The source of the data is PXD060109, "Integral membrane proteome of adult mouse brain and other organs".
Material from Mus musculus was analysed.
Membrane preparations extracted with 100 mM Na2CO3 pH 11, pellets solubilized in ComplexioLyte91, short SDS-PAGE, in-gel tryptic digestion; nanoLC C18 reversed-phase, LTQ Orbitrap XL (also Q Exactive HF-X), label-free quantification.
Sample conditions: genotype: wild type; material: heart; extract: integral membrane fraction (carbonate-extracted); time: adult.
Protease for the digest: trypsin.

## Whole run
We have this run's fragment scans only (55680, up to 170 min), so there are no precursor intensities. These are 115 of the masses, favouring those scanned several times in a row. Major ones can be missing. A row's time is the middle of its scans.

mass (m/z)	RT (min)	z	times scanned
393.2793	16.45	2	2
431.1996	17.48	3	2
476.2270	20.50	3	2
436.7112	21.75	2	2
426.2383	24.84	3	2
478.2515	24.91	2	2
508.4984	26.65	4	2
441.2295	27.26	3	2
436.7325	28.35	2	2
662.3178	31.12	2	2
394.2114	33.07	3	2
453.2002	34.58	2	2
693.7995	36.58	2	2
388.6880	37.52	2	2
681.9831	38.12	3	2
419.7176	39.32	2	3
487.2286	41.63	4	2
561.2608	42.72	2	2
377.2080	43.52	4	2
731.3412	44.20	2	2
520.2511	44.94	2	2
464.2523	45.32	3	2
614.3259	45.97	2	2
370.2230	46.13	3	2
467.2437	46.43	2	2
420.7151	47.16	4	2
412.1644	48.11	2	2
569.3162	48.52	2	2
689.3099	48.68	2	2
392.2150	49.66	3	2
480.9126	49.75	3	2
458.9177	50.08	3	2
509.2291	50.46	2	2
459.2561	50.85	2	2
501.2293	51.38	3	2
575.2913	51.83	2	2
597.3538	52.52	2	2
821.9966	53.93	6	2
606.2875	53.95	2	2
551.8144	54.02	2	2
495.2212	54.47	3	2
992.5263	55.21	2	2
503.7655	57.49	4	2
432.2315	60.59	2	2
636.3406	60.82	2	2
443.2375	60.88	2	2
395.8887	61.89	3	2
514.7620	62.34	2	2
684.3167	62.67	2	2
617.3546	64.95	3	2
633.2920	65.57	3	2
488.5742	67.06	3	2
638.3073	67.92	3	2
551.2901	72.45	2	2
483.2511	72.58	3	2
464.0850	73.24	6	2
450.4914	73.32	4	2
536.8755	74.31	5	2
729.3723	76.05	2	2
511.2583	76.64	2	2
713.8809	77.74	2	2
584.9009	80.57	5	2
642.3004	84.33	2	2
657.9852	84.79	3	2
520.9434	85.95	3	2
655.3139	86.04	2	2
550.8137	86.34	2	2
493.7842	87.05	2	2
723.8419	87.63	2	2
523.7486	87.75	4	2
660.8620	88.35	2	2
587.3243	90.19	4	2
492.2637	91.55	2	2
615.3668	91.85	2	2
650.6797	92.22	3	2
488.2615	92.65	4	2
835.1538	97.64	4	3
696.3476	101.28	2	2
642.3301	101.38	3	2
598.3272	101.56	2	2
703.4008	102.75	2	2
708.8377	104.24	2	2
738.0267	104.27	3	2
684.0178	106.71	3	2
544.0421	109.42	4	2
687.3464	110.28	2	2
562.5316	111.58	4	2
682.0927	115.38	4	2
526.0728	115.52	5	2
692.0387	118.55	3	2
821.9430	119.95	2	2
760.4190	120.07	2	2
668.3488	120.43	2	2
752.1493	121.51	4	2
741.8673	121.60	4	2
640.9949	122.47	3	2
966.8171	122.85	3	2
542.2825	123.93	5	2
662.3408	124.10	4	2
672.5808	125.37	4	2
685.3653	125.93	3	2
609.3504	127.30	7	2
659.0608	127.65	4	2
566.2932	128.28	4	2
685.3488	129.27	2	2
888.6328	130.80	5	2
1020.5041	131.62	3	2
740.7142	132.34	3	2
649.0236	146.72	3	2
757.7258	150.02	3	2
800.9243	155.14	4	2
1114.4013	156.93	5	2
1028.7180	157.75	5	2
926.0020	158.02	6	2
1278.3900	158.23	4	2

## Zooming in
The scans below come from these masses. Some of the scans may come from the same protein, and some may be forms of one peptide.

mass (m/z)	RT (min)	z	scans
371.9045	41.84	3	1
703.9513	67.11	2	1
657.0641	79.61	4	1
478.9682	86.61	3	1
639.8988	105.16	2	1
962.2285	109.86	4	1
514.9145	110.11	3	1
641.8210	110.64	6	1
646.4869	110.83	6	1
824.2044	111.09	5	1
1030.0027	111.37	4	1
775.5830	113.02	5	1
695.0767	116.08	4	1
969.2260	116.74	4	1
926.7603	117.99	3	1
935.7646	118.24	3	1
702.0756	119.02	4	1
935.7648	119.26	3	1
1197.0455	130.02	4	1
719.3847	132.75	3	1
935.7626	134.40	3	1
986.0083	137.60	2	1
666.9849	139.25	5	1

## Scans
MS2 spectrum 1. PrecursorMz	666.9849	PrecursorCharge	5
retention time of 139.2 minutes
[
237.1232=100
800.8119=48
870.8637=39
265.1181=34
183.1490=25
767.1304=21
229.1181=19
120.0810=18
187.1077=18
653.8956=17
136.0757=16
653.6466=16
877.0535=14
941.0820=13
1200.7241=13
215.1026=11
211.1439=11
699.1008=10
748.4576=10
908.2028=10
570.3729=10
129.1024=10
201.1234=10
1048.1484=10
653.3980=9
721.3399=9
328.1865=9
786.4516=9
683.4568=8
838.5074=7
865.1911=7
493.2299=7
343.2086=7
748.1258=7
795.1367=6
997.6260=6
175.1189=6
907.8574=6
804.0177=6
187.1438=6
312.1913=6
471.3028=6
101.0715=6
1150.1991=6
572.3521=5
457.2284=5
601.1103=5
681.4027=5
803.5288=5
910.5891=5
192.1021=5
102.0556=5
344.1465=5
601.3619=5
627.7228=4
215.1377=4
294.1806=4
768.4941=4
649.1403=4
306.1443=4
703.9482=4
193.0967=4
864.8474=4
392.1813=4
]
Top hit: TYLDVEPITGFTLQFAKRLQVNILVKPAR
Assignment confidence: 99%
Protein: Platelet glycoprotein 4 (Cd36, Q08857)
Peak identities: 101.07 [imm Q], 102.06 [imm E], 120.08 [imm F], 136.08 [imm Y], 175.12 [y1], 183.15 [PI-CO internal], 187.11 [DV-CO internal], 187.14 [IT-CO internal], 201.12 [LD-CO internal], 211.14 [PI internal], 215.10 [DV internal], 215.14 [IT internal], 229.12 [LD internal], 237.12 [a2], 265.12 [b2], 294.18 [PIT-H2O internal], 306.14 [TGF internal], 312.19 [PIT internal], 328.19 [LDV internal], 343.21 [y3], 344.15 [DVE internal], 392.18 [YLD internal], 457.23 [LDVE internal], 471.30 [y4], 493.23 [b4], 570.37 [y5], 627.72 [y16+++], 683.46 [y6], 699.10 [y18+++], 703.95 [y12++], 721.34 [b6], 748.13 [y19+++], 748.46 [y19+++ isotope], 767.13 [y20+++], 800.81 [y21+++], 838.51 [y22+++], 870.86 [y23+++], 877.05 [y15++], 910.59 [y8], 941.08 [y16++], 997.63 [y17++], 1048.15 [y18++], 1150.20 [y20++], 1200.72 [y21++]

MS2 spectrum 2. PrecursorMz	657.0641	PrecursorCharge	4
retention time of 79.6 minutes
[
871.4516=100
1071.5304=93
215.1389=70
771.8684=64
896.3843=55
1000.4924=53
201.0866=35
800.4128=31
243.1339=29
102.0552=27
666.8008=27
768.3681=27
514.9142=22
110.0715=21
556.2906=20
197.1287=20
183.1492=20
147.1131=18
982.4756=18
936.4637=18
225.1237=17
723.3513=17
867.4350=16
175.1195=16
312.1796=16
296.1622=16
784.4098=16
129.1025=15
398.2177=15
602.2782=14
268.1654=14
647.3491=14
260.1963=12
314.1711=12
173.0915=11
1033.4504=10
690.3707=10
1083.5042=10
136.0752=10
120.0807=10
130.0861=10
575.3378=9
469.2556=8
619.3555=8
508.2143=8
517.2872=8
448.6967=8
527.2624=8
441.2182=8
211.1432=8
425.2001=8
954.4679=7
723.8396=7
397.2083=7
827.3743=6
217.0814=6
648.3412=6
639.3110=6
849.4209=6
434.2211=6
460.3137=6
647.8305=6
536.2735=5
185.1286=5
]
Top hit: FLHASPDVSEPIEGLHPNEDEHR
Assignment confidence: 99%
Protein: Platelet glycoprotein 4 (Cd36, Q08857)
Peak identities: 102.06 [imm E], 110.07 [imm H], 120.08 [imm F], 175.12 [y1], 312.18 [y2], 397.21 [PIEG internal], 398.22 [b3], 434.22 [b8++], 441.22 [y3], 448.70 [y7++], 469.26 [b4], 514.91 [y13+++], 556.29 [b5], 602.28 [y10++], 647.35 [PIEGLH internal], 666.80 [y11++], 768.37 [b7], 771.87 [y13++], 849.42 [b8-H2O], 867.44 [b8], 896.38 [y7], 936.46 [b9-H2O], 954.47 [b9], 1033.45 [y8], 1083.50 [b10]

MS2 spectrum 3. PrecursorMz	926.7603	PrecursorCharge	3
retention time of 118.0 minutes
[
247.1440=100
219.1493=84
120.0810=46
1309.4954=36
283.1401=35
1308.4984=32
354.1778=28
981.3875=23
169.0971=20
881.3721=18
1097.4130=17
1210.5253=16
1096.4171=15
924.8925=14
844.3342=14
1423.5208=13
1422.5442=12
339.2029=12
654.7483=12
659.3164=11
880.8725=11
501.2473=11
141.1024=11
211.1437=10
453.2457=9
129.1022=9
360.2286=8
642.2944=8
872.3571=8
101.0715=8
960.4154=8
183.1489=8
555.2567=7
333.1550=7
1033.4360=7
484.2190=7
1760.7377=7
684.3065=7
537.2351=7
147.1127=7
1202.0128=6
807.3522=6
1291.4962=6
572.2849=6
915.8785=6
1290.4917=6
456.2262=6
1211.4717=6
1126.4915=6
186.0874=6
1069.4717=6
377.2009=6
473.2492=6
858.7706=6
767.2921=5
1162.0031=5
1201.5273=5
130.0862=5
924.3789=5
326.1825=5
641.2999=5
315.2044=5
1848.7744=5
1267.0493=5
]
Top hit: FVLPANAFASPLQNPDN(deam)HC(cam)FC(cam)TEK
Assignment confidence: 99%
Protein: Platelet glycoprotein 4 (Cd36, Q08857)
Peak identities: 101.07 [imm Q], 120.08 [imm F], 129.10 [y1-H2O], 130.09 [y1-NH3], 141.10 [PA-CO internal], 147.11 [y1], 169.10 [PA internal], 183.15 [LP-CO internal], 186.09 [AN internal], 211.14 [LP internal], 219.15 [a2], 247.14 [b2], 283.14 [PAN internal], 333.16 [NAF internal], 339.20 [PLQ internal], 354.18 [PANA internal], 360.23 [b3], 377.20 [y3], 453.25 [PLQN internal], 501.25 [PANAF internal], 537.24 [y4], 572.28 [PANAFA internal], 654.75 [y10++], 684.31 [y5], 767.29 [y12-NH3++], 844.33 [y6], 872.36 [y14-NH3++], 880.87 [y14++], 881.37 [y14++ isotope], 915.88 [y15-NH3++], 924.38 [y15++], 981.39 [y7], 1033.44 [y17++], 1096.42 [y8], 1097.41 [y8 isotope], 1201.53 [b21++], 1290.49 [y10-H2O], 1291.50 [y10-H2O isotope], 1308.50 [y10], 1309.50 [y10 isotope], 1422.54 [y11], 1760.74 [y14]

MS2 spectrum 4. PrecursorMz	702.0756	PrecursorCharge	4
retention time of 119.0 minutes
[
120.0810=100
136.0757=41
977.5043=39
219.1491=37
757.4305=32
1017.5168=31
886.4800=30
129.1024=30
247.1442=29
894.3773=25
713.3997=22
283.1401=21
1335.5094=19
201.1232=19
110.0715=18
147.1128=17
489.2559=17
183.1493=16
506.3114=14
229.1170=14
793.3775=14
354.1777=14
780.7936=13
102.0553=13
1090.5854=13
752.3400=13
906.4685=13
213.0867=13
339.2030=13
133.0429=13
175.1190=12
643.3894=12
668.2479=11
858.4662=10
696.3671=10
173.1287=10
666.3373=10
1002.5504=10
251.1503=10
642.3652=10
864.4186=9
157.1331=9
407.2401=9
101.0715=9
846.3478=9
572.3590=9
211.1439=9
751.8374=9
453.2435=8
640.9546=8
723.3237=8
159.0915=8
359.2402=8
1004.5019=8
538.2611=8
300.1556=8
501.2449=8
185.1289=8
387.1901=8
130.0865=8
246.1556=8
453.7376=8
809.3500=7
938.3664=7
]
Top hit: FVLPANAFASPLQNPDNHC(cam)FC(cam)T(fo)EK
Assignment confidence: 35%
Lower-ranked matches: something unlisted 65%
Protein: Platelet glycoprotein 4 (Cd36, Q08857), if the peptide is right
Peak identities: 101.07 [imm Q], 102.06 [imm E], 110.07 [imm H], 120.08 [imm F], 129.10 [y1-H2O], 130.09 [y1-NH3], 133.04 [imm C(cam)], 147.11 [y1], 219.15 [a2], 247.14 [b2], 283.14 [PAN internal], 339.20 [PLQ internal], 354.18 [PANA internal], 387.19 [y3-H2O], 453.24 [PLQN internal], 501.24 [PANAF internal], 642.37 [b6], 696.37 [b7-NH3], 713.40 [b7], 780.79 [y12-NH3++], 894.38 [y14++], 1335.51 [y10]

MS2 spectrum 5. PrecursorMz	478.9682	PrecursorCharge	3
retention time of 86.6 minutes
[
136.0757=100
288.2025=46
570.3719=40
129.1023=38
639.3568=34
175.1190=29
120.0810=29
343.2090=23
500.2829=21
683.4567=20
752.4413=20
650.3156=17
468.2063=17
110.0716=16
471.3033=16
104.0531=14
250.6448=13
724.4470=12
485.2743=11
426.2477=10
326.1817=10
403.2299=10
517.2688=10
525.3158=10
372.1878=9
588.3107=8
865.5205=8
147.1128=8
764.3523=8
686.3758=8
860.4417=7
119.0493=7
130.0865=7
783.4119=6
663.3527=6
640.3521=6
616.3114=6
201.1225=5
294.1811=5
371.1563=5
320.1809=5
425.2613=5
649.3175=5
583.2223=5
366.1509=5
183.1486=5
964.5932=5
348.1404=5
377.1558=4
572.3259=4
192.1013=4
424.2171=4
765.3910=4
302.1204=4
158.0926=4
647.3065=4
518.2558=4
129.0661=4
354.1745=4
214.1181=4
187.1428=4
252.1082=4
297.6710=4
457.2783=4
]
Compared with scan 1, this peptide measures about 1896.01 Da lighter. The peaks in common include scan 1's y1, y3, y4, y5 and y6.
Top hit: (fo)-RLQVNILVKPAR
Assignment confidence: 60%
Lower-ranked matches: something unlisted 40%
Protein: Platelet glycoprotein 4 (Cd36, Q08857), if the peptide is right
Peak identities: 158.09 [y1-NH3], 175.12 [y1], 320.18 [b5++], 326.18 [y3-NH3], 343.21 [y3], 426.25 [b3], 471.30 [y4], 525.32 [b4], 570.37 [y5], 639.36 [b5], 683.46 [y6], 724.45 [a6], 752.44 [b6], 865.52 [b7], 964.59 [b8]

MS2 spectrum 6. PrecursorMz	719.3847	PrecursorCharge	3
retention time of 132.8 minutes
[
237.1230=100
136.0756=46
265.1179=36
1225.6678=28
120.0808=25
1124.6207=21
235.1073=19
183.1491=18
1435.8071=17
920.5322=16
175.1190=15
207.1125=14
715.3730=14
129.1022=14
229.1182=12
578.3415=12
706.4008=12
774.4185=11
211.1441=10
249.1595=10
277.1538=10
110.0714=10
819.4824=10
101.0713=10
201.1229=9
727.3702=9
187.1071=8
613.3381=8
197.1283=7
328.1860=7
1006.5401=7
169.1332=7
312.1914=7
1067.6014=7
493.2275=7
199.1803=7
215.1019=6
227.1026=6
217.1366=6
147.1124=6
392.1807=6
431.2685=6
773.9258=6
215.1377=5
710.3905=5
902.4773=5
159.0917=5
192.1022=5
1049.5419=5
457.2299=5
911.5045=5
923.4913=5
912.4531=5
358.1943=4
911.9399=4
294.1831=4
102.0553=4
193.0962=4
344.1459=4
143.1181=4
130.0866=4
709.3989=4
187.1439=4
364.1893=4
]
Against scan 1, the neutral mass is about 1174.76 Da lighter. Recurring here: scan 1's b2, b4 and y1. Shifted by that mass, divided by the ion's charge: that scan's y21++ to 613.34 (y10++ here).
Top hit: TYLDVEPITGFTLQFAK(cam)R
Assignment confidence: 75%
Lower-ranked matches: something unlisted 25%
Protein: Platelet glycoprotein 4 (Cd36, Q08857), if the peptide is right
Peak identities: 101.07 [imm Q], 102.06 [imm E], 120.08 [imm F], 136.08 [imm Y], 175.12 [y1], 183.15 [PI-CO internal], 187.11 [DV-CO internal], 187.14 [IT-CO internal], 197.13 [IT-H2O internal], 201.12 [LD-CO internal], 211.14 [PI internal], 215.10 [DV internal], 215.14 [IT internal], 227.10 [EP internal], 229.12 [LD internal], 237.12 [a2], 249.16 [YL-CO internal], 265.12 [b2], 277.15 [YL internal], 294.18 [PIT-H2O internal], 312.19 [PIT internal], 328.19 [LDV internal], 344.15 [DVE internal], 392.18 [YLD internal], 431.27 [y3], 457.23 [LDVE internal], 493.23 [b4], 578.34 [y4], 613.34 [y10++], 706.40 [y5], 709.40 [y12-H2O++], 773.93 [y13-H2O++], 774.42 [y13-NH3++], 819.48 [y6], 920.53 [y7], 1067.60 [y8], 1124.62 [y9], 1225.67 [y10], 1435.81 [y12]

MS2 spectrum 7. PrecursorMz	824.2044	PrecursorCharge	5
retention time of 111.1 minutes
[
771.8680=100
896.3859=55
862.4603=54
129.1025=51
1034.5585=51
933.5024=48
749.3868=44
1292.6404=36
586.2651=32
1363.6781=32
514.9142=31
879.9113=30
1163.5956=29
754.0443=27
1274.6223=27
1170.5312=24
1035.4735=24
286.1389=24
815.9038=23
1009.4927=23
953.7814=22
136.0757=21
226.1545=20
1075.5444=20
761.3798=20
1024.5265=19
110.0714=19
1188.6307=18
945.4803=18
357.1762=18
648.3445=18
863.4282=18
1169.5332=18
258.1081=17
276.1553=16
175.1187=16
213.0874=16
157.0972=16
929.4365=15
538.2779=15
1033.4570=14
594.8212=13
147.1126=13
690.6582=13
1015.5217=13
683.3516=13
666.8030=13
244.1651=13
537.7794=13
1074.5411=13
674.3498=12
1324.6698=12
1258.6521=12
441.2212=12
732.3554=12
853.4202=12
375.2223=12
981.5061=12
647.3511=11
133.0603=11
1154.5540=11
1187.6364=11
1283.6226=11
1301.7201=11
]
Top hit: C(pyrocam)KEGKPVYISLPHFLHASPDVSEPIEGLHPNEDEHR
Assignment confidence: 35%
Lower-ranked matches: something unlisted 65%
Protein: Platelet glycoprotein 4 (Cd36, Q08857), if the peptide is right
Peak identities: 110.07 [imm H], 136.08 [imm Y], 175.12 [y1], 441.22 [y3], 514.91 [y13+++], 586.27 [b5], 647.35 [PIEGLH internal], 666.80 [y11++], 683.35 [b18+++], 690.66 [y18+++], 754.04 [b20+++], 771.87 [y13++], 879.91 [y15++], 896.39 [y7], 929.44 [y16++], 945.48 [b16++], 953.78 [y25+++], 1015.52 [b18-H2O++], 1024.53 [b18++], 1033.46 [y8], 1035.47 [y18++], 1074.54 [b29+++], 1258.65 [b11]

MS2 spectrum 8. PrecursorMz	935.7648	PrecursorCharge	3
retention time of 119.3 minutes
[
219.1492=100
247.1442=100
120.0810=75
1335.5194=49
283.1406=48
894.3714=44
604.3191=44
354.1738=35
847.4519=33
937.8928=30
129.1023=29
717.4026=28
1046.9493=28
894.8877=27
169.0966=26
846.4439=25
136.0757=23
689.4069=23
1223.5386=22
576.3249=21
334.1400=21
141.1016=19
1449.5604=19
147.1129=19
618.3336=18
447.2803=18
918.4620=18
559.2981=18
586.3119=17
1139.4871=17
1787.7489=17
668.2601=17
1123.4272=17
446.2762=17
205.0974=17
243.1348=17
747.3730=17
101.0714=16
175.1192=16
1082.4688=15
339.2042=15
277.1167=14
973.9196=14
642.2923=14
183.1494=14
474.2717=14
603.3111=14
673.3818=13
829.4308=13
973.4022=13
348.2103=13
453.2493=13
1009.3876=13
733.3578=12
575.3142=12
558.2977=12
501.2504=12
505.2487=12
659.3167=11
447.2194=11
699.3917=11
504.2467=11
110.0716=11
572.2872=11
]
Compared with scan 3, the neutral mass is about 27.01 Da heavier. Shared peaks include scan 3's b2 and y1. Shifted by that mass, divided by the ion's charge: scan 3's y8 to 1123.43, y10 to 1335.52, y10++ to 668.26, y11 to 1449.56, y14 to 1787.75.
Top hit: FVLPANAFASPLQNPDNHC(cam)FC(cam)T(fo)EK
Assignment confidence: 85%
Lower-ranked matches: something unlisted 15%
Protein: Platelet glycoprotein 4 (Cd36, Q08857)
Peak identities: 101.07 [imm Q], 110.07 [imm H], 120.08 [imm F], 129.10 [y1-H2O], 141.10 [PA-CO internal], 147.11 [y1], 169.10 [PA internal], 219.15 [a2], 247.14 [b2], 283.14 [PAN internal], 339.20 [PLQ internal], 453.25 [PLQN internal], 572.29 [PANAFA internal], 668.26 [y10++], 894.37 [y14++], 937.89 [y15++], 973.40 [y16++], 1009.39 [y7], 1046.95 [y17++], 1082.47 [y18++], 1123.43 [y8], 1139.49 [y19++], 1223.54 [y21++], 1335.52 [y10], 1449.56 [y11], 1787.75 [y14]

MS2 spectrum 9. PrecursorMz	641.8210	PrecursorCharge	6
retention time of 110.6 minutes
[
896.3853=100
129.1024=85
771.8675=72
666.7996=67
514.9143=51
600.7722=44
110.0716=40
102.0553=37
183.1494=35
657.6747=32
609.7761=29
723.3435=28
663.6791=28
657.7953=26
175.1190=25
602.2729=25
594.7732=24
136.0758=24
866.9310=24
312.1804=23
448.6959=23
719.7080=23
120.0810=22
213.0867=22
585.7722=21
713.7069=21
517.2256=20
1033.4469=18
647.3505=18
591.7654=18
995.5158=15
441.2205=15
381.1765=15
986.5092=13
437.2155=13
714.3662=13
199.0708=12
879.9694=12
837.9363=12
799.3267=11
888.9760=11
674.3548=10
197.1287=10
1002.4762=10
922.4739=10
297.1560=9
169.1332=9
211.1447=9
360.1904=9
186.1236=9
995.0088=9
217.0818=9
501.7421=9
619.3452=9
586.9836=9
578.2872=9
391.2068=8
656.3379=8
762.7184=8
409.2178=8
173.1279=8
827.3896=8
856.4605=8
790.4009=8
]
Compared with scan 2, the neutral mass is about 1220.66 Da heavier. Shared peaks include that scan's y3, y7, y7++, y8, y10++, y11++, y13++ and y13+++.
Top hit: EGKPVYISLPHFLHASPDVSEPIEGLHPNEDEHR
Assignment confidence: 90%
Protein: Platelet glycoprotein 4 (Cd36, Q08857)
Peak identities: 102.06 [a1], 110.07 [imm H], 120.08 [imm F], 136.08 [imm Y], 169.13 [PV-CO internal], 175.12 [y1], 183.15 [LP-CO internal], 186.12 [GK internal], 197.13 [PV internal], 199.07 [SE-H2O internal], 211.14 [LP internal], 213.09 [PD internal], 217.08 [SE internal], 297.16 [b3-H2O], 312.18 [y2], 360.19 [PVY internal], 409.22 [LHAS internal], 437.22 [EGLH internal], 441.22 [y3], 448.70 [y7++], 514.91 [y13+++], 517.23 [y8++], 602.27 [y10++], 647.35 [PIEGLH internal], 656.34 [b6-H2O], 657.80 [y11-H2O++], 663.68 [b18+++], 666.80 [y11++], 674.35 [b6], 723.34 [y12++], 771.87 [y13++], 799.33 [y6], 827.39 [y14-H2O++], 856.46 [b8-H2O], 879.97 [b16-H2O++], 888.98 [b16++], 896.39 [y7], 986.51 [b18-NH3++], 995.01 [b18++], 995.52 [b18++ isotope], 1033.45 [y8]

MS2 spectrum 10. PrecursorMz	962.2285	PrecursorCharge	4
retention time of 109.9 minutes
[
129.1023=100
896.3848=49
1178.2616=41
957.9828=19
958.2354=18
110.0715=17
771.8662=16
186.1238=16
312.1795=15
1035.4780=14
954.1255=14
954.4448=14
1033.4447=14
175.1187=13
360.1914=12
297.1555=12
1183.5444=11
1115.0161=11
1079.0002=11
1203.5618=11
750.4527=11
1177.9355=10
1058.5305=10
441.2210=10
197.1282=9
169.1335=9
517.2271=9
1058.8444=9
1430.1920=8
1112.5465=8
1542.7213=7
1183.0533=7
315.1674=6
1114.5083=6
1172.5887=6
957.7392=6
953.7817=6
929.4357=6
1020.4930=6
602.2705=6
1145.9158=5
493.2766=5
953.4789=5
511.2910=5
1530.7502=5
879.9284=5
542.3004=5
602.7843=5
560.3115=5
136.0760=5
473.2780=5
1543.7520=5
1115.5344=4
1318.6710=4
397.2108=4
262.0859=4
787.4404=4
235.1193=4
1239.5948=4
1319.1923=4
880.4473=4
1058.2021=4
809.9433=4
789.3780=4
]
The same neutral mass as scan 9, in a different charge state. Recurring here: scan 9's y1, y2, y3, y7, y8, y8++, y10++ and y13++.
Top hit: EGKPVYISLPHFLHASPDVSEPIEGLHPNEDEHR
Assignment confidence: 99%
Protein: Platelet glycoprotein 4 (Cd36, Q08857)
Peak identities: 110.07 [imm H], 136.08 [imm Y], 169.13 [PV-CO internal], 175.12 [y1], 186.12 [GK internal], 197.13 [PV internal], 235.12 [PH internal], 297.16 [b3-H2O], 312.18 [y2], 315.17 [b3], 360.19 [PVY internal], 397.21 [PIEG internal], 441.22 [y3], 473.28 [PVYI internal], 493.28 [b5-H2O], 511.29 [b5], 517.23 [y8++], 560.31 [PVYIS internal], 602.27 [y10++], 771.87 [y13++], 787.44 [b7], 809.94 [b14++], 880.45 [b16-NH3++], 896.38 [y7], 929.44 [y16++], 953.78 [y25+++], 957.74 [p-H2O++++], 957.98 [p-NH3++++], 958.24 [p-NH3++++ isotope], 1020.49 [y27+++], 1033.44 [y8], 1035.48 [y18++], 1058.20 [y28+++], 1058.53 [y28+++ isotope], 1079.00 [y19++], 1112.55 [y29+++], 1114.51 [y20++], 1115.02 [y20++ isotope], 1177.94 [y31+++], 1178.26 [y31+++ isotope], 1183.05 [y21++], 1203.56 [y10], 1239.59 [y22++], 1430.19 [y25++], 1542.72 [y13]

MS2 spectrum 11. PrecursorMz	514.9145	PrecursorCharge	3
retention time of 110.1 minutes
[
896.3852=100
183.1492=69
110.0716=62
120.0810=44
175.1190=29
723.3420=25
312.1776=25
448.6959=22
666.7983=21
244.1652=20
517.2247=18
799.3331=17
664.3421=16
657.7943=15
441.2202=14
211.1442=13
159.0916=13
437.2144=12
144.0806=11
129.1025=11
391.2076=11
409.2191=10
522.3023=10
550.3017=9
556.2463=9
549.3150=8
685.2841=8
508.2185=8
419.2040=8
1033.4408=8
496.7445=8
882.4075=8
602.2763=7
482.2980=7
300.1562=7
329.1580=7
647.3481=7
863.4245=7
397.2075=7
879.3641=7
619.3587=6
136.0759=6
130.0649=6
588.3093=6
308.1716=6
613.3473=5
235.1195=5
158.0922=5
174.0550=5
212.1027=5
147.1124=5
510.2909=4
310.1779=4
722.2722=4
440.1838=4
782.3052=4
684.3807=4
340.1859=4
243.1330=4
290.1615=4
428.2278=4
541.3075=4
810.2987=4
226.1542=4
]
Compared with scan 2, this peptide measures about 1082.51 Da lighter. Recurring here: scan 2's y1, y2, y3, y7, y7++, y8, y10++ and y11++.
Top hit: PIEGLHPNEDEHR
Assignment confidence: 99%
Protein: Platelet glycoprotein 4 (Cd36, Q08857)
Peak identities: 110.07 [imm H], 158.09 [y1-NH3], 175.12 [y1], 183.15 [a2], 211.14 [b2], 212.10 [PN internal], 235.12 [HP internal], 243.13 [IE internal], 300.16 [IEG internal], 308.17 [GLH internal], 312.18 [y2], 340.19 [b3], 397.21 [b4], 437.21 [EGLH internal], 440.18 [y7-NH3++], 441.22 [y3], 448.70 [y7++], 482.30 [a5], 508.22 [y8-H2O++], 510.29 [b5], 517.22 [y8++], 556.25 [y4], 602.28 [y10++], 619.36 [a6], 647.35 [b6], 657.79 [y11-H2O++], 666.80 [y11++], 685.28 [y5], 722.27 [PNEDEH internal], 723.34 [y12++], 782.31 [y6-NH3], 799.33 [y6], 879.36 [y7-NH3], 896.39 [y7], 1033.44 [y8]

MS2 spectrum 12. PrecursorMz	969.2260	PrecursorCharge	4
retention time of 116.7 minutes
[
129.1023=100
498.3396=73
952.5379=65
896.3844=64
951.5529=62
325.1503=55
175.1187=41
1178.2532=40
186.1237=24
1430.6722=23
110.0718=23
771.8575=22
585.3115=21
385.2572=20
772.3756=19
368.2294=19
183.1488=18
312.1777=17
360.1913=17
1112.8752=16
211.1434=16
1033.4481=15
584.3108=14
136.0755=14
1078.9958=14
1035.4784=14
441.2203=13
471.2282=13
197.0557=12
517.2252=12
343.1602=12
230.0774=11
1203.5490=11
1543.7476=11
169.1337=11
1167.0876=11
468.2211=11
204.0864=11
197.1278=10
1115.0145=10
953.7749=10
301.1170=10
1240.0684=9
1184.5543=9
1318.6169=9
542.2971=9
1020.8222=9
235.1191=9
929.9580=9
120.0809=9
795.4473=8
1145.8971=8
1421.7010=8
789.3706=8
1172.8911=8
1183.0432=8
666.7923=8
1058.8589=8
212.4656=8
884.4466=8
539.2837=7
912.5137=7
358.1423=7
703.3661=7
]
Top hit: EGK(fo)PVYISLPHFLHASPDVSEPIEGLHPNEDEHR
Assignment confidence: 25%
Lower-ranked matches: (fo)-EGKPVYISLPHFLHASPDVSEPIEGLHPNEDEHR 5%; something unlisted 70%
Protein: Platelet glycoprotein 4 (Cd36, Q08857), if the peptide is right
Peak identities under the best match: 110.07 [imm H], 120.08 [imm F], 136.08 [imm Y], 175.12 [y1], 312.18 [y2], 325.15 [b3-H2O], 343.16 [b3], 360.19 [PVY internal], 441.22 [y3], 517.23 [y8++], 539.28 [b5], 666.79 [y11++], 703.37 [PHFLHA internal], 884.45 [b8-H2O], 896.38 [y7], 1033.45 [y8], 1035.48 [y18++], 1079.00 [y19++], 1183.04 [y21++], 1203.55 [y10]

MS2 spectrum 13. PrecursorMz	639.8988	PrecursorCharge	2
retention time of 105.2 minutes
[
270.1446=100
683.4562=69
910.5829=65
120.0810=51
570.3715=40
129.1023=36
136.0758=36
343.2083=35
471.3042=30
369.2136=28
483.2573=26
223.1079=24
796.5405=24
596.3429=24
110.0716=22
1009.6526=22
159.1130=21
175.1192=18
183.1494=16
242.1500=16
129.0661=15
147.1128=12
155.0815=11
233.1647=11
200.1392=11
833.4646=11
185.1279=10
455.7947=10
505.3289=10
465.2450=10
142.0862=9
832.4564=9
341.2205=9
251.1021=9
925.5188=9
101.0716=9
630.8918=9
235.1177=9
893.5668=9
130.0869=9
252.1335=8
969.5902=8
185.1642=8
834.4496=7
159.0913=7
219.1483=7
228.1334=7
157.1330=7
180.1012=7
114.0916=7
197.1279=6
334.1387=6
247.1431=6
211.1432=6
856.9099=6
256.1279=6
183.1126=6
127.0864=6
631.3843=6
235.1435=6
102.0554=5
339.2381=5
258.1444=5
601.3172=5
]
Relative to scan 1, this peptide measures about 2052.11 Da lighter. Shared peaks include scan 1's y1, y3, y4, y5, y6 and y8.
Top hit: (fo)-LQVNILVKPAR
Assignment confidence: 90%
Protein: Platelet glycoprotein 4 (Cd36, Q08857)
Peak identities: 101.07 [imm Q], 114.09 [a1], 142.09 [b1], 175.12 [y1], 200.14 [QV-CO internal], 228.13 [QV internal], 242.15 [a2], 252.13 [b2-H2O], 270.14 [b2], 341.22 [a3], 343.21 [y3], 369.21 [b3], 455.79 [y8++], 465.25 [b4-H2O], 471.30 [y4], 483.26 [b4], 505.33 [y9++], 570.37 [y5], 596.34 [b5], 630.89 [p-H2O++], 631.38 [p-NH3++], 683.46 [y6], 796.54 [y7], 910.58 [y8], 1009.65 [y9]

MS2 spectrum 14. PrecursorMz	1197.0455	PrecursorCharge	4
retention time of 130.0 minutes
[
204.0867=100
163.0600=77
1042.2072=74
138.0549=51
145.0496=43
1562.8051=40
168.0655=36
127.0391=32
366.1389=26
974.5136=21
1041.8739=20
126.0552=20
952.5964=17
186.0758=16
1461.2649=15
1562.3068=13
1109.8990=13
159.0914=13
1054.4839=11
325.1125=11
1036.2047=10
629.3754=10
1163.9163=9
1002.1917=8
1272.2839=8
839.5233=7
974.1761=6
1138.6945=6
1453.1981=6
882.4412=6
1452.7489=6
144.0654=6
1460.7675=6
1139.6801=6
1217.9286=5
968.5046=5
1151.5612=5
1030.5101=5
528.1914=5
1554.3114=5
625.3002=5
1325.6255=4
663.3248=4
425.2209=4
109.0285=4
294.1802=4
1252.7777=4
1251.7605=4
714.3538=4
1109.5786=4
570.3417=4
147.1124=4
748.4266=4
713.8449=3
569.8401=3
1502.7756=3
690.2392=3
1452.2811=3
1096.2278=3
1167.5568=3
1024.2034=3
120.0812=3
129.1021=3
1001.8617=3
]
Top hit: RPYIVPILWLN(HexNAc2Hex9)ETGTIGDEKAEMFK
Assignment confidence: 90%
Protein: Platelet glycoprotein 4 (Cd36, Q08857)
Peak identities: 120.08 [imm F], 129.10 [y1-H2O], 138.05 [oxonium HexNAc fragment], 144.07 [oxonium HexNAc fragment], 147.11 [y1], 159.09 [imm W], 168.07 [oxonium HexNAc-2H2O], 186.08 [oxonium HexNAc-H2O], 204.09 [oxonium HexNAc], 294.18 [y2], 366.14 [oxonium HexHexNAc], 425.22 [y3], 528.19 [oxonium Hex2HexNAc], 569.84 [b9++], 570.34 [b9++ isotope], 625.30 [y5], 629.38 [b5], 663.32 [y12++], 713.84 [y13++], 882.44 [y7], 952.60 [b8], 974.18 [Y0+++], 974.51 [Y0+++ isotope], 1041.87 [Y1+++], 1054.48 [y9], 1167.56 [y10], 1251.76 [b10], 1325.63 [y12], 1460.77 [Y0++], 1461.26 [Y0++ isotope], 1562.31 [Y1++], 1562.81 [Y1++ isotope]

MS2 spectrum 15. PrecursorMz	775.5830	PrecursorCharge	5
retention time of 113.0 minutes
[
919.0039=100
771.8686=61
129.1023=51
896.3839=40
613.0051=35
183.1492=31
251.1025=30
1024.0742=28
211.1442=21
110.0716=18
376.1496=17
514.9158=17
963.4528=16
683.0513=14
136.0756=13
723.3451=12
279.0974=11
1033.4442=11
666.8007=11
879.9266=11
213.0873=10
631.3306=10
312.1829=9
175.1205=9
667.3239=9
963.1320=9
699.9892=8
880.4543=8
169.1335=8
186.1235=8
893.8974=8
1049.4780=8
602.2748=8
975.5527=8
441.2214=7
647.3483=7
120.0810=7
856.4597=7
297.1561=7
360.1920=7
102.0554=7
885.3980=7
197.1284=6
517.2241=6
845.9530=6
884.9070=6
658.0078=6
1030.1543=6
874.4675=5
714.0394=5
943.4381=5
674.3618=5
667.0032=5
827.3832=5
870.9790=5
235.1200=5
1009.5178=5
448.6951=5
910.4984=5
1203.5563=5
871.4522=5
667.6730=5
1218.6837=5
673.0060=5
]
Top hit: EGKPVYISLPHFLHASPDVS(fo)EPIEGLHPNEDEHR
Assignment confidence: 40%
Lower-ranked matches: something unlisted 60%
Protein: Platelet glycoprotein 4 (Cd36, Q08857), if the peptide is right
Peak identities: 102.06 [a1], 110.07 [imm H], 120.08 [imm F], 136.08 [imm Y], 175.12 [y1], 297.16 [b3-H2O], 312.18 [y2], 360.19 [PVY internal], 441.22 [y3], 448.70 [y7++], 514.92 [y13+++], 517.22 [y8++], 602.27 [y10++], 647.35 [PIEGLH internal], 666.80 [y11++], 674.36 [b6], 699.99 [y18+++], 723.35 [y12++], 771.87 [y13++], 827.38 [y14-H2O++], 856.46 [b8-H2O], 874.47 [b8], 880.45 [b16-NH3++], 884.91 [y15-H2O++], 885.40 [y15-NH3++], 893.90 [y15++], 896.38 [y7], 943.44 [y16++], 963.13 [y25+++], 1033.44 [y8], 1049.48 [y18++], 1203.56 [y10]

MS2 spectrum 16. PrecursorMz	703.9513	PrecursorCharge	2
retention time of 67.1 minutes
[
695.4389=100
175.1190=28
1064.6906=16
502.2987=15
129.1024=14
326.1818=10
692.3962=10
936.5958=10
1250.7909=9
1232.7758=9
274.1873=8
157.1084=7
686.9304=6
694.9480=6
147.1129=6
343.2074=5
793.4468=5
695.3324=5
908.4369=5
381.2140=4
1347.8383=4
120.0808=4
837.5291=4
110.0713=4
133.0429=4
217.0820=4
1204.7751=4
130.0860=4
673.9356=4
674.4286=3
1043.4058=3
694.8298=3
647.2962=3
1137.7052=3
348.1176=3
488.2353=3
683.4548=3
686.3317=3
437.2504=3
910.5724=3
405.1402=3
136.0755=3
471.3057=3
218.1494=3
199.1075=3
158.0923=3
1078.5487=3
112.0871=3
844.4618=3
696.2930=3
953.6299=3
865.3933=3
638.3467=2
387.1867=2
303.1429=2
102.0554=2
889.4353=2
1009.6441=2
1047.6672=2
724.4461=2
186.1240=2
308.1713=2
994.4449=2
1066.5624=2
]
Compared with scan 1, this peptide measures about 1924.00 Da lighter. The peaks in common include scan 1's y1, y3, y4, y6 and y8.
Top hit: RLQVNILVKPAR
Assignment confidence: 99%
Protein: Platelet glycoprotein 4 (Cd36, Q08857)
Peak identities: 112.09 [imm R-NH3], 157.11 [y1-H2O], 158.09 [y1-NH3], 175.12 [y1], 326.18 [y3-NH3], 343.21 [y3], 471.31 [y4], 683.45 [y6], 694.95 [p-H2O++], 695.44 [p-NH3++], 724.45 [b6], 837.53 [b7], 910.57 [y8], 936.60 [b8], 1009.64 [y9], 1047.67 [b9-NH3], 1064.69 [b9], 1137.71 [y10], 1232.78 [b11], 1250.79 [y11]

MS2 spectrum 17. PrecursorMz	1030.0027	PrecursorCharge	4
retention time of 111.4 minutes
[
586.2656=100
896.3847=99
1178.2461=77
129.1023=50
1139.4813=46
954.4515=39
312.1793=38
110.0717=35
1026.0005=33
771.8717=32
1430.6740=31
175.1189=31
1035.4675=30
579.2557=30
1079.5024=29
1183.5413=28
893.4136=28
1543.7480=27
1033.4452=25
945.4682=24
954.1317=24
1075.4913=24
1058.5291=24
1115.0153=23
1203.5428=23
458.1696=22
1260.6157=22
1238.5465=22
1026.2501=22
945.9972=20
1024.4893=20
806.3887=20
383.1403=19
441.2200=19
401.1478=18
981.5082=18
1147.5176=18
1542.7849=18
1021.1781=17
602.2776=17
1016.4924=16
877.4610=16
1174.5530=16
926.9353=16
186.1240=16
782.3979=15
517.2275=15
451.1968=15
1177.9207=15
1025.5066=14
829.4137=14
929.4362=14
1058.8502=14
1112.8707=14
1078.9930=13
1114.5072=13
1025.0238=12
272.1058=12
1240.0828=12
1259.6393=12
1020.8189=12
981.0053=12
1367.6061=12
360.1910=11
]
Against scan 10, the neutral mass is about 271.10 Da heavier. Shared peaks include that scan's y10, y10++, y13++, y16++, y18++, y19++, y20++ and y31+++. Moved by the same mass: that scan's b3 to 586.27 (b5 here), b5 to 782.40 (b7 here), b7 to 1058.53 (b9 here).
Top hit: C(pyrocam)KEGKPVYISLPHFLHASPDVSEPIEGLHPNEDEHR
Assignment confidence: 75%
Lower-ranked matches: something unlisted 25%
Protein: Platelet glycoprotein 4 (Cd36, Q08857), if the peptide is right
Peak identities: 110.07 [imm H], 175.12 [y1], 186.12 [GK internal], 272.11 [b2], 312.18 [y2], 360.19 [PVY internal], 383.14 [b3-H2O], 401.15 [b3], 441.22 [y3], 458.17 [b4], 517.23 [y8++], 586.27 [b5], 602.28 [y10++], 771.87 [y13++], 782.40 [b7], 896.38 [y7], 929.44 [y16++], 981.01 [b17++], 981.51 [b17++ isotope], 1025.51 [p-H2O++++], 1033.45 [y8], 1035.47 [y18++], 1058.53 [b9], 1078.99 [y19++], 1079.50 [y19++ isotope], 1114.51 [y20++], 1115.02 [y20++ isotope], 1177.92 [y31+++], 1203.54 [y10], 1542.78 [b28++]

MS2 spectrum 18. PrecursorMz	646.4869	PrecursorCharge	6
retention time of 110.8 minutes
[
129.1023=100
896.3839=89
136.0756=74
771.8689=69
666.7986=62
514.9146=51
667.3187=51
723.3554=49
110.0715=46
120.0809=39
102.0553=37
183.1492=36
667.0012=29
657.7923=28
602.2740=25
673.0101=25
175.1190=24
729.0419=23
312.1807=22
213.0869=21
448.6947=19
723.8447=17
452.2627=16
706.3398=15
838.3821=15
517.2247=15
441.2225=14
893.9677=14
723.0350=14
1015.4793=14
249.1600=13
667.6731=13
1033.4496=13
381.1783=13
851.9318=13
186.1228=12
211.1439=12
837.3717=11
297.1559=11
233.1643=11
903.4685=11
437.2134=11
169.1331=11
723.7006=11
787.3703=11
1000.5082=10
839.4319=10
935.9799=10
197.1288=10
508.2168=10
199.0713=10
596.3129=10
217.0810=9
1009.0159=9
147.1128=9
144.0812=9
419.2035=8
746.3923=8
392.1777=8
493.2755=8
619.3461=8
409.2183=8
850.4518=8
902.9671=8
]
Top hit: EGKPVYIS(fo)LPHFLHASPDVSEPIEGLHPNEDEHR
Assignment confidence: 15%
Lower-ranked matches: EGKPVYISLPHFLHAS(fo)PDVSEPIEGLHPNEDEHR 15%; something unlisted 70%
Protein: Platelet glycoprotein 4 (Cd36, Q08857), if the peptide is right
Peak identities under the best match: 102.06 [a1], 110.07 [imm H], 120.08 [imm F], 136.08 [imm Y], 169.13 [PV-CO internal], 175.12 [y1], 183.15 [LP-CO internal], 186.12 [GK internal], 197.13 [PV internal], 199.07 [SE-H2O internal], 211.14 [LP internal], 213.09 [PD internal], 217.08 [SE internal], 297.16 [b3-H2O], 312.18 [y2], 409.22 [LHAS internal], 437.21 [EGLH internal], 441.22 [y3], 448.69 [y7++], 493.28 [b5-H2O], 508.22 [y8-H2O++], 514.91 [y13+++], 517.22 [y8++], 602.27 [y10++], 657.79 [y11-H2O++], 666.80 [y11++], 673.01 [b18+++], 723.36 [y12++], 746.39 [b13-H2O++], 771.87 [y13++], 850.45 [b15-H2O++], 893.97 [b16-H2O++], 896.38 [y7], 902.97 [b16++], 903.47 [b16++ isotope], 1000.51 [b18-NH3++], 1009.02 [b18++], 1033.45 [y8]

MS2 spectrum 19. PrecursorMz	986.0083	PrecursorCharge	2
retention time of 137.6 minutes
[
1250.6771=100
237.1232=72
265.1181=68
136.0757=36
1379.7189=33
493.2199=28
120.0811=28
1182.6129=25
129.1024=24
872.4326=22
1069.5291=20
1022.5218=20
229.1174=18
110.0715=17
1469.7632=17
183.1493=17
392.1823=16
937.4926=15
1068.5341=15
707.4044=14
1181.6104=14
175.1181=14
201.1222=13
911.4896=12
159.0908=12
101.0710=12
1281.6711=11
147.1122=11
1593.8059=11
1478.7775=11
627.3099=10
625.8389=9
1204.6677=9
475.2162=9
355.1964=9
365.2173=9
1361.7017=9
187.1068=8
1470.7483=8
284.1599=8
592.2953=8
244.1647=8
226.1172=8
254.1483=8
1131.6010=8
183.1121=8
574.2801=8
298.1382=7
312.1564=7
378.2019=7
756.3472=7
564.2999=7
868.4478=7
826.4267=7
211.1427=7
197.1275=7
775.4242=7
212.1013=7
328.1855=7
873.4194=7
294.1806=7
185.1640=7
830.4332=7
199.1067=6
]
Top hit: TYLDVEPIT(fo)GFTLQFAK
Assignment confidence: 85%
Lower-ranked matches: something unlisted 15%
Protein: Platelet glycoprotein 4 (Cd36, Q08857)
Peak identities: 101.07 [imm Q], 120.08 [imm F], 129.10 [y1-H2O], 136.08 [imm Y], 147.11 [y1], 183.15 [PI-CO internal], 201.12 [y2-NH3], 211.14 [PI internal], 229.12 [LD internal], 237.12 [a2], 265.12 [b2], 328.19 [LDV internal], 365.22 [y3], 378.20 [b3], 392.18 [YLD internal], 475.22 [b4-H2O], 493.22 [b4], 564.30 [a5], 574.28 [b5-H2O], 592.30 [b5], 625.84 [y11++], 707.40 [y6], 911.49 [y8], 1022.52 [y9-H2O], 1250.68 [y11], 1361.70 [y12-H2O], 1379.72 [y12], 1478.78 [y13], 1593.81 [y14]

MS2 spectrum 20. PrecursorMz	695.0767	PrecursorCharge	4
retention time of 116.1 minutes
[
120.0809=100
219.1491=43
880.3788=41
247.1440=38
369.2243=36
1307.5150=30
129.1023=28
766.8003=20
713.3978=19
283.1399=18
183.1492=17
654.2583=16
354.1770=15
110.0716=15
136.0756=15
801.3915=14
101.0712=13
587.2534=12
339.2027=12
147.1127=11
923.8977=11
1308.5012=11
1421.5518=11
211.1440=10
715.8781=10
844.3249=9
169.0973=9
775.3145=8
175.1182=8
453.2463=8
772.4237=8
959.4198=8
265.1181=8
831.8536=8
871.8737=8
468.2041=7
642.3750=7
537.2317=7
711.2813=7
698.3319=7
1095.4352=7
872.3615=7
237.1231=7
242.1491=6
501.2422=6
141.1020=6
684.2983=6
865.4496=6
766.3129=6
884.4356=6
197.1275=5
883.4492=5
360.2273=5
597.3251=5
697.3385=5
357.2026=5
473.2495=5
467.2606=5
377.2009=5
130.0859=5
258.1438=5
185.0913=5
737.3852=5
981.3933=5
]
Compared with scan 3, the neutral mass is about 0.98 Da lighter. The peaks in common include that scan's b2, b3, y1, y3, y4, y5, y6 and y7. Shifted by that mass, divided by the ion's charge: that scan's y8 to 1095.44, y10 to 1307.52, y10++ to 654.26, y11 to 1421.55, y14++ to 880.38.
Top hit: FVLPANAFASPLQNPDNHC(cam)FC(cam)TEK
Assignment confidence: 99%
Protein: Platelet glycoprotein 4 (Cd36, Q08857)
Peak identities: 101.07 [imm Q], 110.07 [imm H], 120.08 [imm F], 129.10 [y1-H2O], 130.09 [y1-NH3], 141.10 [PA-CO internal], 147.11 [y1], 169.10 [PA internal], 183.15 [LP-CO internal], 185.09 [SP internal], 211.14 [LP internal], 219.15 [a2], 242.15 [LQ internal], 247.14 [b2], 258.14 [y2-H2O], 283.14 [PAN internal], 339.20 [PLQ internal], 354.18 [PANA internal], 360.23 [b3], 377.20 [y3], 453.25 [PLQN internal], 501.24 [PANAF internal], 537.23 [y4], 587.25 [y14+++], 654.26 [y10++], 684.30 [y5], 711.28 [y11++], 713.40 [b7], 766.31 [y12-H2O++], 766.80 [y12-NH3++], 775.31 [y12++], 831.85 [y13++], 844.32 [y6], 871.87 [y14-NH3++], 880.38 [y14++], 923.90 [y15++], 959.42 [y16++], 981.39 [y7], 1095.44 [y8], 1307.52 [y10], 1421.55 [y11]

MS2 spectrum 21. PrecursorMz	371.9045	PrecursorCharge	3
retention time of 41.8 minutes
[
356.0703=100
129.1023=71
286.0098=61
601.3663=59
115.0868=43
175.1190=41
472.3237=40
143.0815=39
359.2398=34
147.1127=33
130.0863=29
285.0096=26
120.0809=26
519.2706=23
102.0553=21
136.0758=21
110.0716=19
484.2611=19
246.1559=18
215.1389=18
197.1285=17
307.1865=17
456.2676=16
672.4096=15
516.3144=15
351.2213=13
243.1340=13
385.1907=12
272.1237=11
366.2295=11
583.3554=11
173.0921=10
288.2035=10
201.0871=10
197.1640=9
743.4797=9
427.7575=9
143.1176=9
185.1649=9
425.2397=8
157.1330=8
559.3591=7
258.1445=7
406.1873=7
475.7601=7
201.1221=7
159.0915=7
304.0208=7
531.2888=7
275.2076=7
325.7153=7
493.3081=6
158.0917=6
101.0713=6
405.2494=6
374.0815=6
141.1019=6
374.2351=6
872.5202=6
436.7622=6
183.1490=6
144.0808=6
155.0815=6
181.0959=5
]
Top hit: KIEALK(cam)NLK
Assignment confidence: 40%
Lower-ranked matches: something unlisted 60%
Protein: Platelet glycoprotein 4 (Cd36, Q08857), if the peptide is right
Peak identities: 102.06 [imm E], 129.10 [y1-H2O], 130.09 [y1-NH3], 147.11 [y1], 366.23 [p-NH3+++], 374.24 [y3], 425.24 [b4-NH3], 427.76 [b7++], 436.76 [y7++], 493.31 [y8++], 559.36 [y4], 743.48 [y6], 872.52 [y7]

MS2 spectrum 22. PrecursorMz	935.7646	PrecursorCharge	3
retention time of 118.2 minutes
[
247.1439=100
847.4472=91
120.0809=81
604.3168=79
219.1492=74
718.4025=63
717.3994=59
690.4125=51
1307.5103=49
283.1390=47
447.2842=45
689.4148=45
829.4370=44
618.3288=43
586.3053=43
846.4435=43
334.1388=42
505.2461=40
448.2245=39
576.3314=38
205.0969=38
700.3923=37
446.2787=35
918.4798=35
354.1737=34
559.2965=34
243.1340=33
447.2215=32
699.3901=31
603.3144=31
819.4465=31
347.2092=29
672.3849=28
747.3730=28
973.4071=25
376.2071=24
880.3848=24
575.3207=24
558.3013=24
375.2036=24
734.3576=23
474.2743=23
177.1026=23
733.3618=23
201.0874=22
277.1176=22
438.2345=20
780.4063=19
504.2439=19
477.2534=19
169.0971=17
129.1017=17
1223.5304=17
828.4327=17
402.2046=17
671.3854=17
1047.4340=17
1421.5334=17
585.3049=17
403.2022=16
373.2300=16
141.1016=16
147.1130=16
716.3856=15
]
Top hit: FVLPANAFAS(fo)PLQNPDNHC(cam)FC(cam)TEK
Assignment confidence: 40%
Lower-ranked matches: something unlisted 60%
Protein: Platelet glycoprotein 4 (Cd36, Q08857), if the peptide is right
Peak identities: 120.08 [imm F], 129.10 [y1-H2O], 147.11 [y1], 219.15 [a2], 247.14 [b2], 283.14 [PAN internal], 334.14 [y5-NH3++], 880.38 [y14++], 973.41 [y16++], 1223.53 [y21++], 1307.51 [y10]

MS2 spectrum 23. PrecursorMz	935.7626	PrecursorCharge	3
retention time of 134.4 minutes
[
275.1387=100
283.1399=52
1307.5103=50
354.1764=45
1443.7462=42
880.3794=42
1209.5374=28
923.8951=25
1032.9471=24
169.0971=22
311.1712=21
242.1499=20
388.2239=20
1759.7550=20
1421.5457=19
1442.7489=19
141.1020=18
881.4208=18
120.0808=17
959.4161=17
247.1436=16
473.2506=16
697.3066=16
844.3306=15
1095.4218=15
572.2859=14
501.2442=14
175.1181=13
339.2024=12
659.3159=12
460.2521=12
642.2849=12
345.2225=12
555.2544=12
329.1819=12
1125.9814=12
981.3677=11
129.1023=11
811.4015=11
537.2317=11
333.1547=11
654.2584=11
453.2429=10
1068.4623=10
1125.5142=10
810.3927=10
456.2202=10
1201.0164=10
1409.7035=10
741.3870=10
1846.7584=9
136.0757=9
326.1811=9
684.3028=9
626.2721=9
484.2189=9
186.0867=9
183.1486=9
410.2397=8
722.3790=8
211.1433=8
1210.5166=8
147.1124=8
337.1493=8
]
Relative to scan 20, the neutral mass is about 27.99 Da heavier. Recurring here: that scan's y6, y8, y10, y10++, y11, y14++, y15++ and y16++. Shifted by that mass: that scan's b2 to 275.14, b3 to 388.22, b7 to 741.39.
Top hit: (fo)-FVLPANAFASPLQNPDNHC(cam)FC(cam)TEK
Assignment confidence: 80%
Lower-ranked matches: something unlisted 20%
Protein: Platelet glycoprotein 4 (Cd36, Q08857), if the peptide is right
Peak identities: 120.08 [imm F], 129.10 [y1-H2O], 141.10 [PA-CO internal], 147.11 [y1], 169.10 [PA internal], 183.15 [LP-CO internal], 186.09 [AN internal], 211.14 [LP internal], 242.15 [LQ internal], 247.14 [a2], 275.14 [b2], 283.14 [PAN internal], 333.15 [NAF internal], 339.20 [PLQ internal], 354.18 [PANA internal], 388.22 [b3], 453.24 [PLQN internal], 501.24 [PANAF internal], 537.23 [y4], 654.26 [y10++], 684.30 [y5], 741.39 [b7], 844.33 [y6], 880.38 [y14++], 923.90 [y15++], 959.42 [y16++], 1032.95 [y17++], 1068.46 [y18++], 1095.42 [y8], 1201.02 [y21-NH3++], 1209.54 [y21++], 1307.51 [y10], 1421.55 [y11], 1759.76 [y14], 1846.76 [y15]

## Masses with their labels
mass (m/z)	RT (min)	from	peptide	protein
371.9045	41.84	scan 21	KIEALK(cam)NLK (only a guess)	Cd36, if the peptide is right
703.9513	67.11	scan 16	RLQVNILVKPAR	Cd36
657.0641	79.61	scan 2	FLHASPDVSEPIEGLHPNEDEHR	Cd36
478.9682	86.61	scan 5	(fo)-RLQVNILVKPAR (uncertain)	Cd36, if the peptide is right
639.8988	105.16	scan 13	(fo)-LQVNILVKPAR	Cd36
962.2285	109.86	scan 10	EGKPVYISLPHFLHASPDVSEPIEGLHPNEDEHR	Cd36
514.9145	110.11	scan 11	PIEGLHPNEDEHR	Cd36
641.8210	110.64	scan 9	EGKPVYISLPHFLHASPDVSEPIEGLHPNEDEHR	Cd36
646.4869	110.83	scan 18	EGKPVYIS(fo)LPHFLHASPDVSEPIEGLHPNEDEHR (only a guess)	Cd36, if the peptide is right
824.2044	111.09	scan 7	C(pyrocam)KEGKPVYISLPHFLHASPDVSEPIEGLHPNEDEHR (only a guess)	Cd36, if the peptide is right
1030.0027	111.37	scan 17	C(pyrocam)KEGKPVYISLPHFLHASPDVSEPIEGLHPNEDEHR (uncertain)	Cd36, if the peptide is right
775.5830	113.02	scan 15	EGKPVYISLPHFLHASPDVS(fo)EPIEGLHPNEDEHR (only a guess)	Cd36, if the peptide is right
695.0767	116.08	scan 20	FVLPANAFASPLQNPDNHC(cam)FC(cam)TEK	Cd36
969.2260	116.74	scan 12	EGK(fo)PVYISLPHFLHASPDVSEPIEGLHPNEDEHR (only a guess)	Cd36, if the peptide is right
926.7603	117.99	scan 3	FVLPANAFASPLQNPDN(deam)HC(cam)FC(cam)TEK	Cd36
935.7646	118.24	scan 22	FVLPANAFAS(fo)PLQNPDNHC(cam)FC(cam)TEK (only a guess)	Cd36, if the peptide is right
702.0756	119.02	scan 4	FVLPANAFASPLQNPDNHC(cam)FC(cam)T(fo)EK (only a guess)	Cd36, if the peptide is right
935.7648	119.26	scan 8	FVLPANAFASPLQNPDNHC(cam)FC(cam)T(fo)EK	Cd36
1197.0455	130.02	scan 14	RPYIVPILWLN(HexNAc2Hex9)ETGTIGDEKAEMFK	Cd36
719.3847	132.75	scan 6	TYLDVEPITGFTLQFAK(cam)R (uncertain)	Cd36, if the peptide is right
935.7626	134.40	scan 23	(fo)-FVLPANAFASPLQNPDNHC(cam)FC(cam)TEK (uncertain)	Cd36, if the peptide is right
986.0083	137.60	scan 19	TYLDVEPIT(fo)GFTLQFAK	Cd36
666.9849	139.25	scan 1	TYLDVEPITGFTLQFAKRLQVNILVKPAR	Cd36

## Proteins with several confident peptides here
- Scans 1, 2, 3, 8, 9, 10, 11, 13, 14, 16, 19 and 20: 9 peptides of Platelet glycoprotein 4 (Cd36, Q08857). These scans cover residues 293-316, 335-397 and 407-431 of its 472 residues. Scans 4, 5, 6, 7, 12, 15, 17, 18, 21, 22 and 23 may belong here too.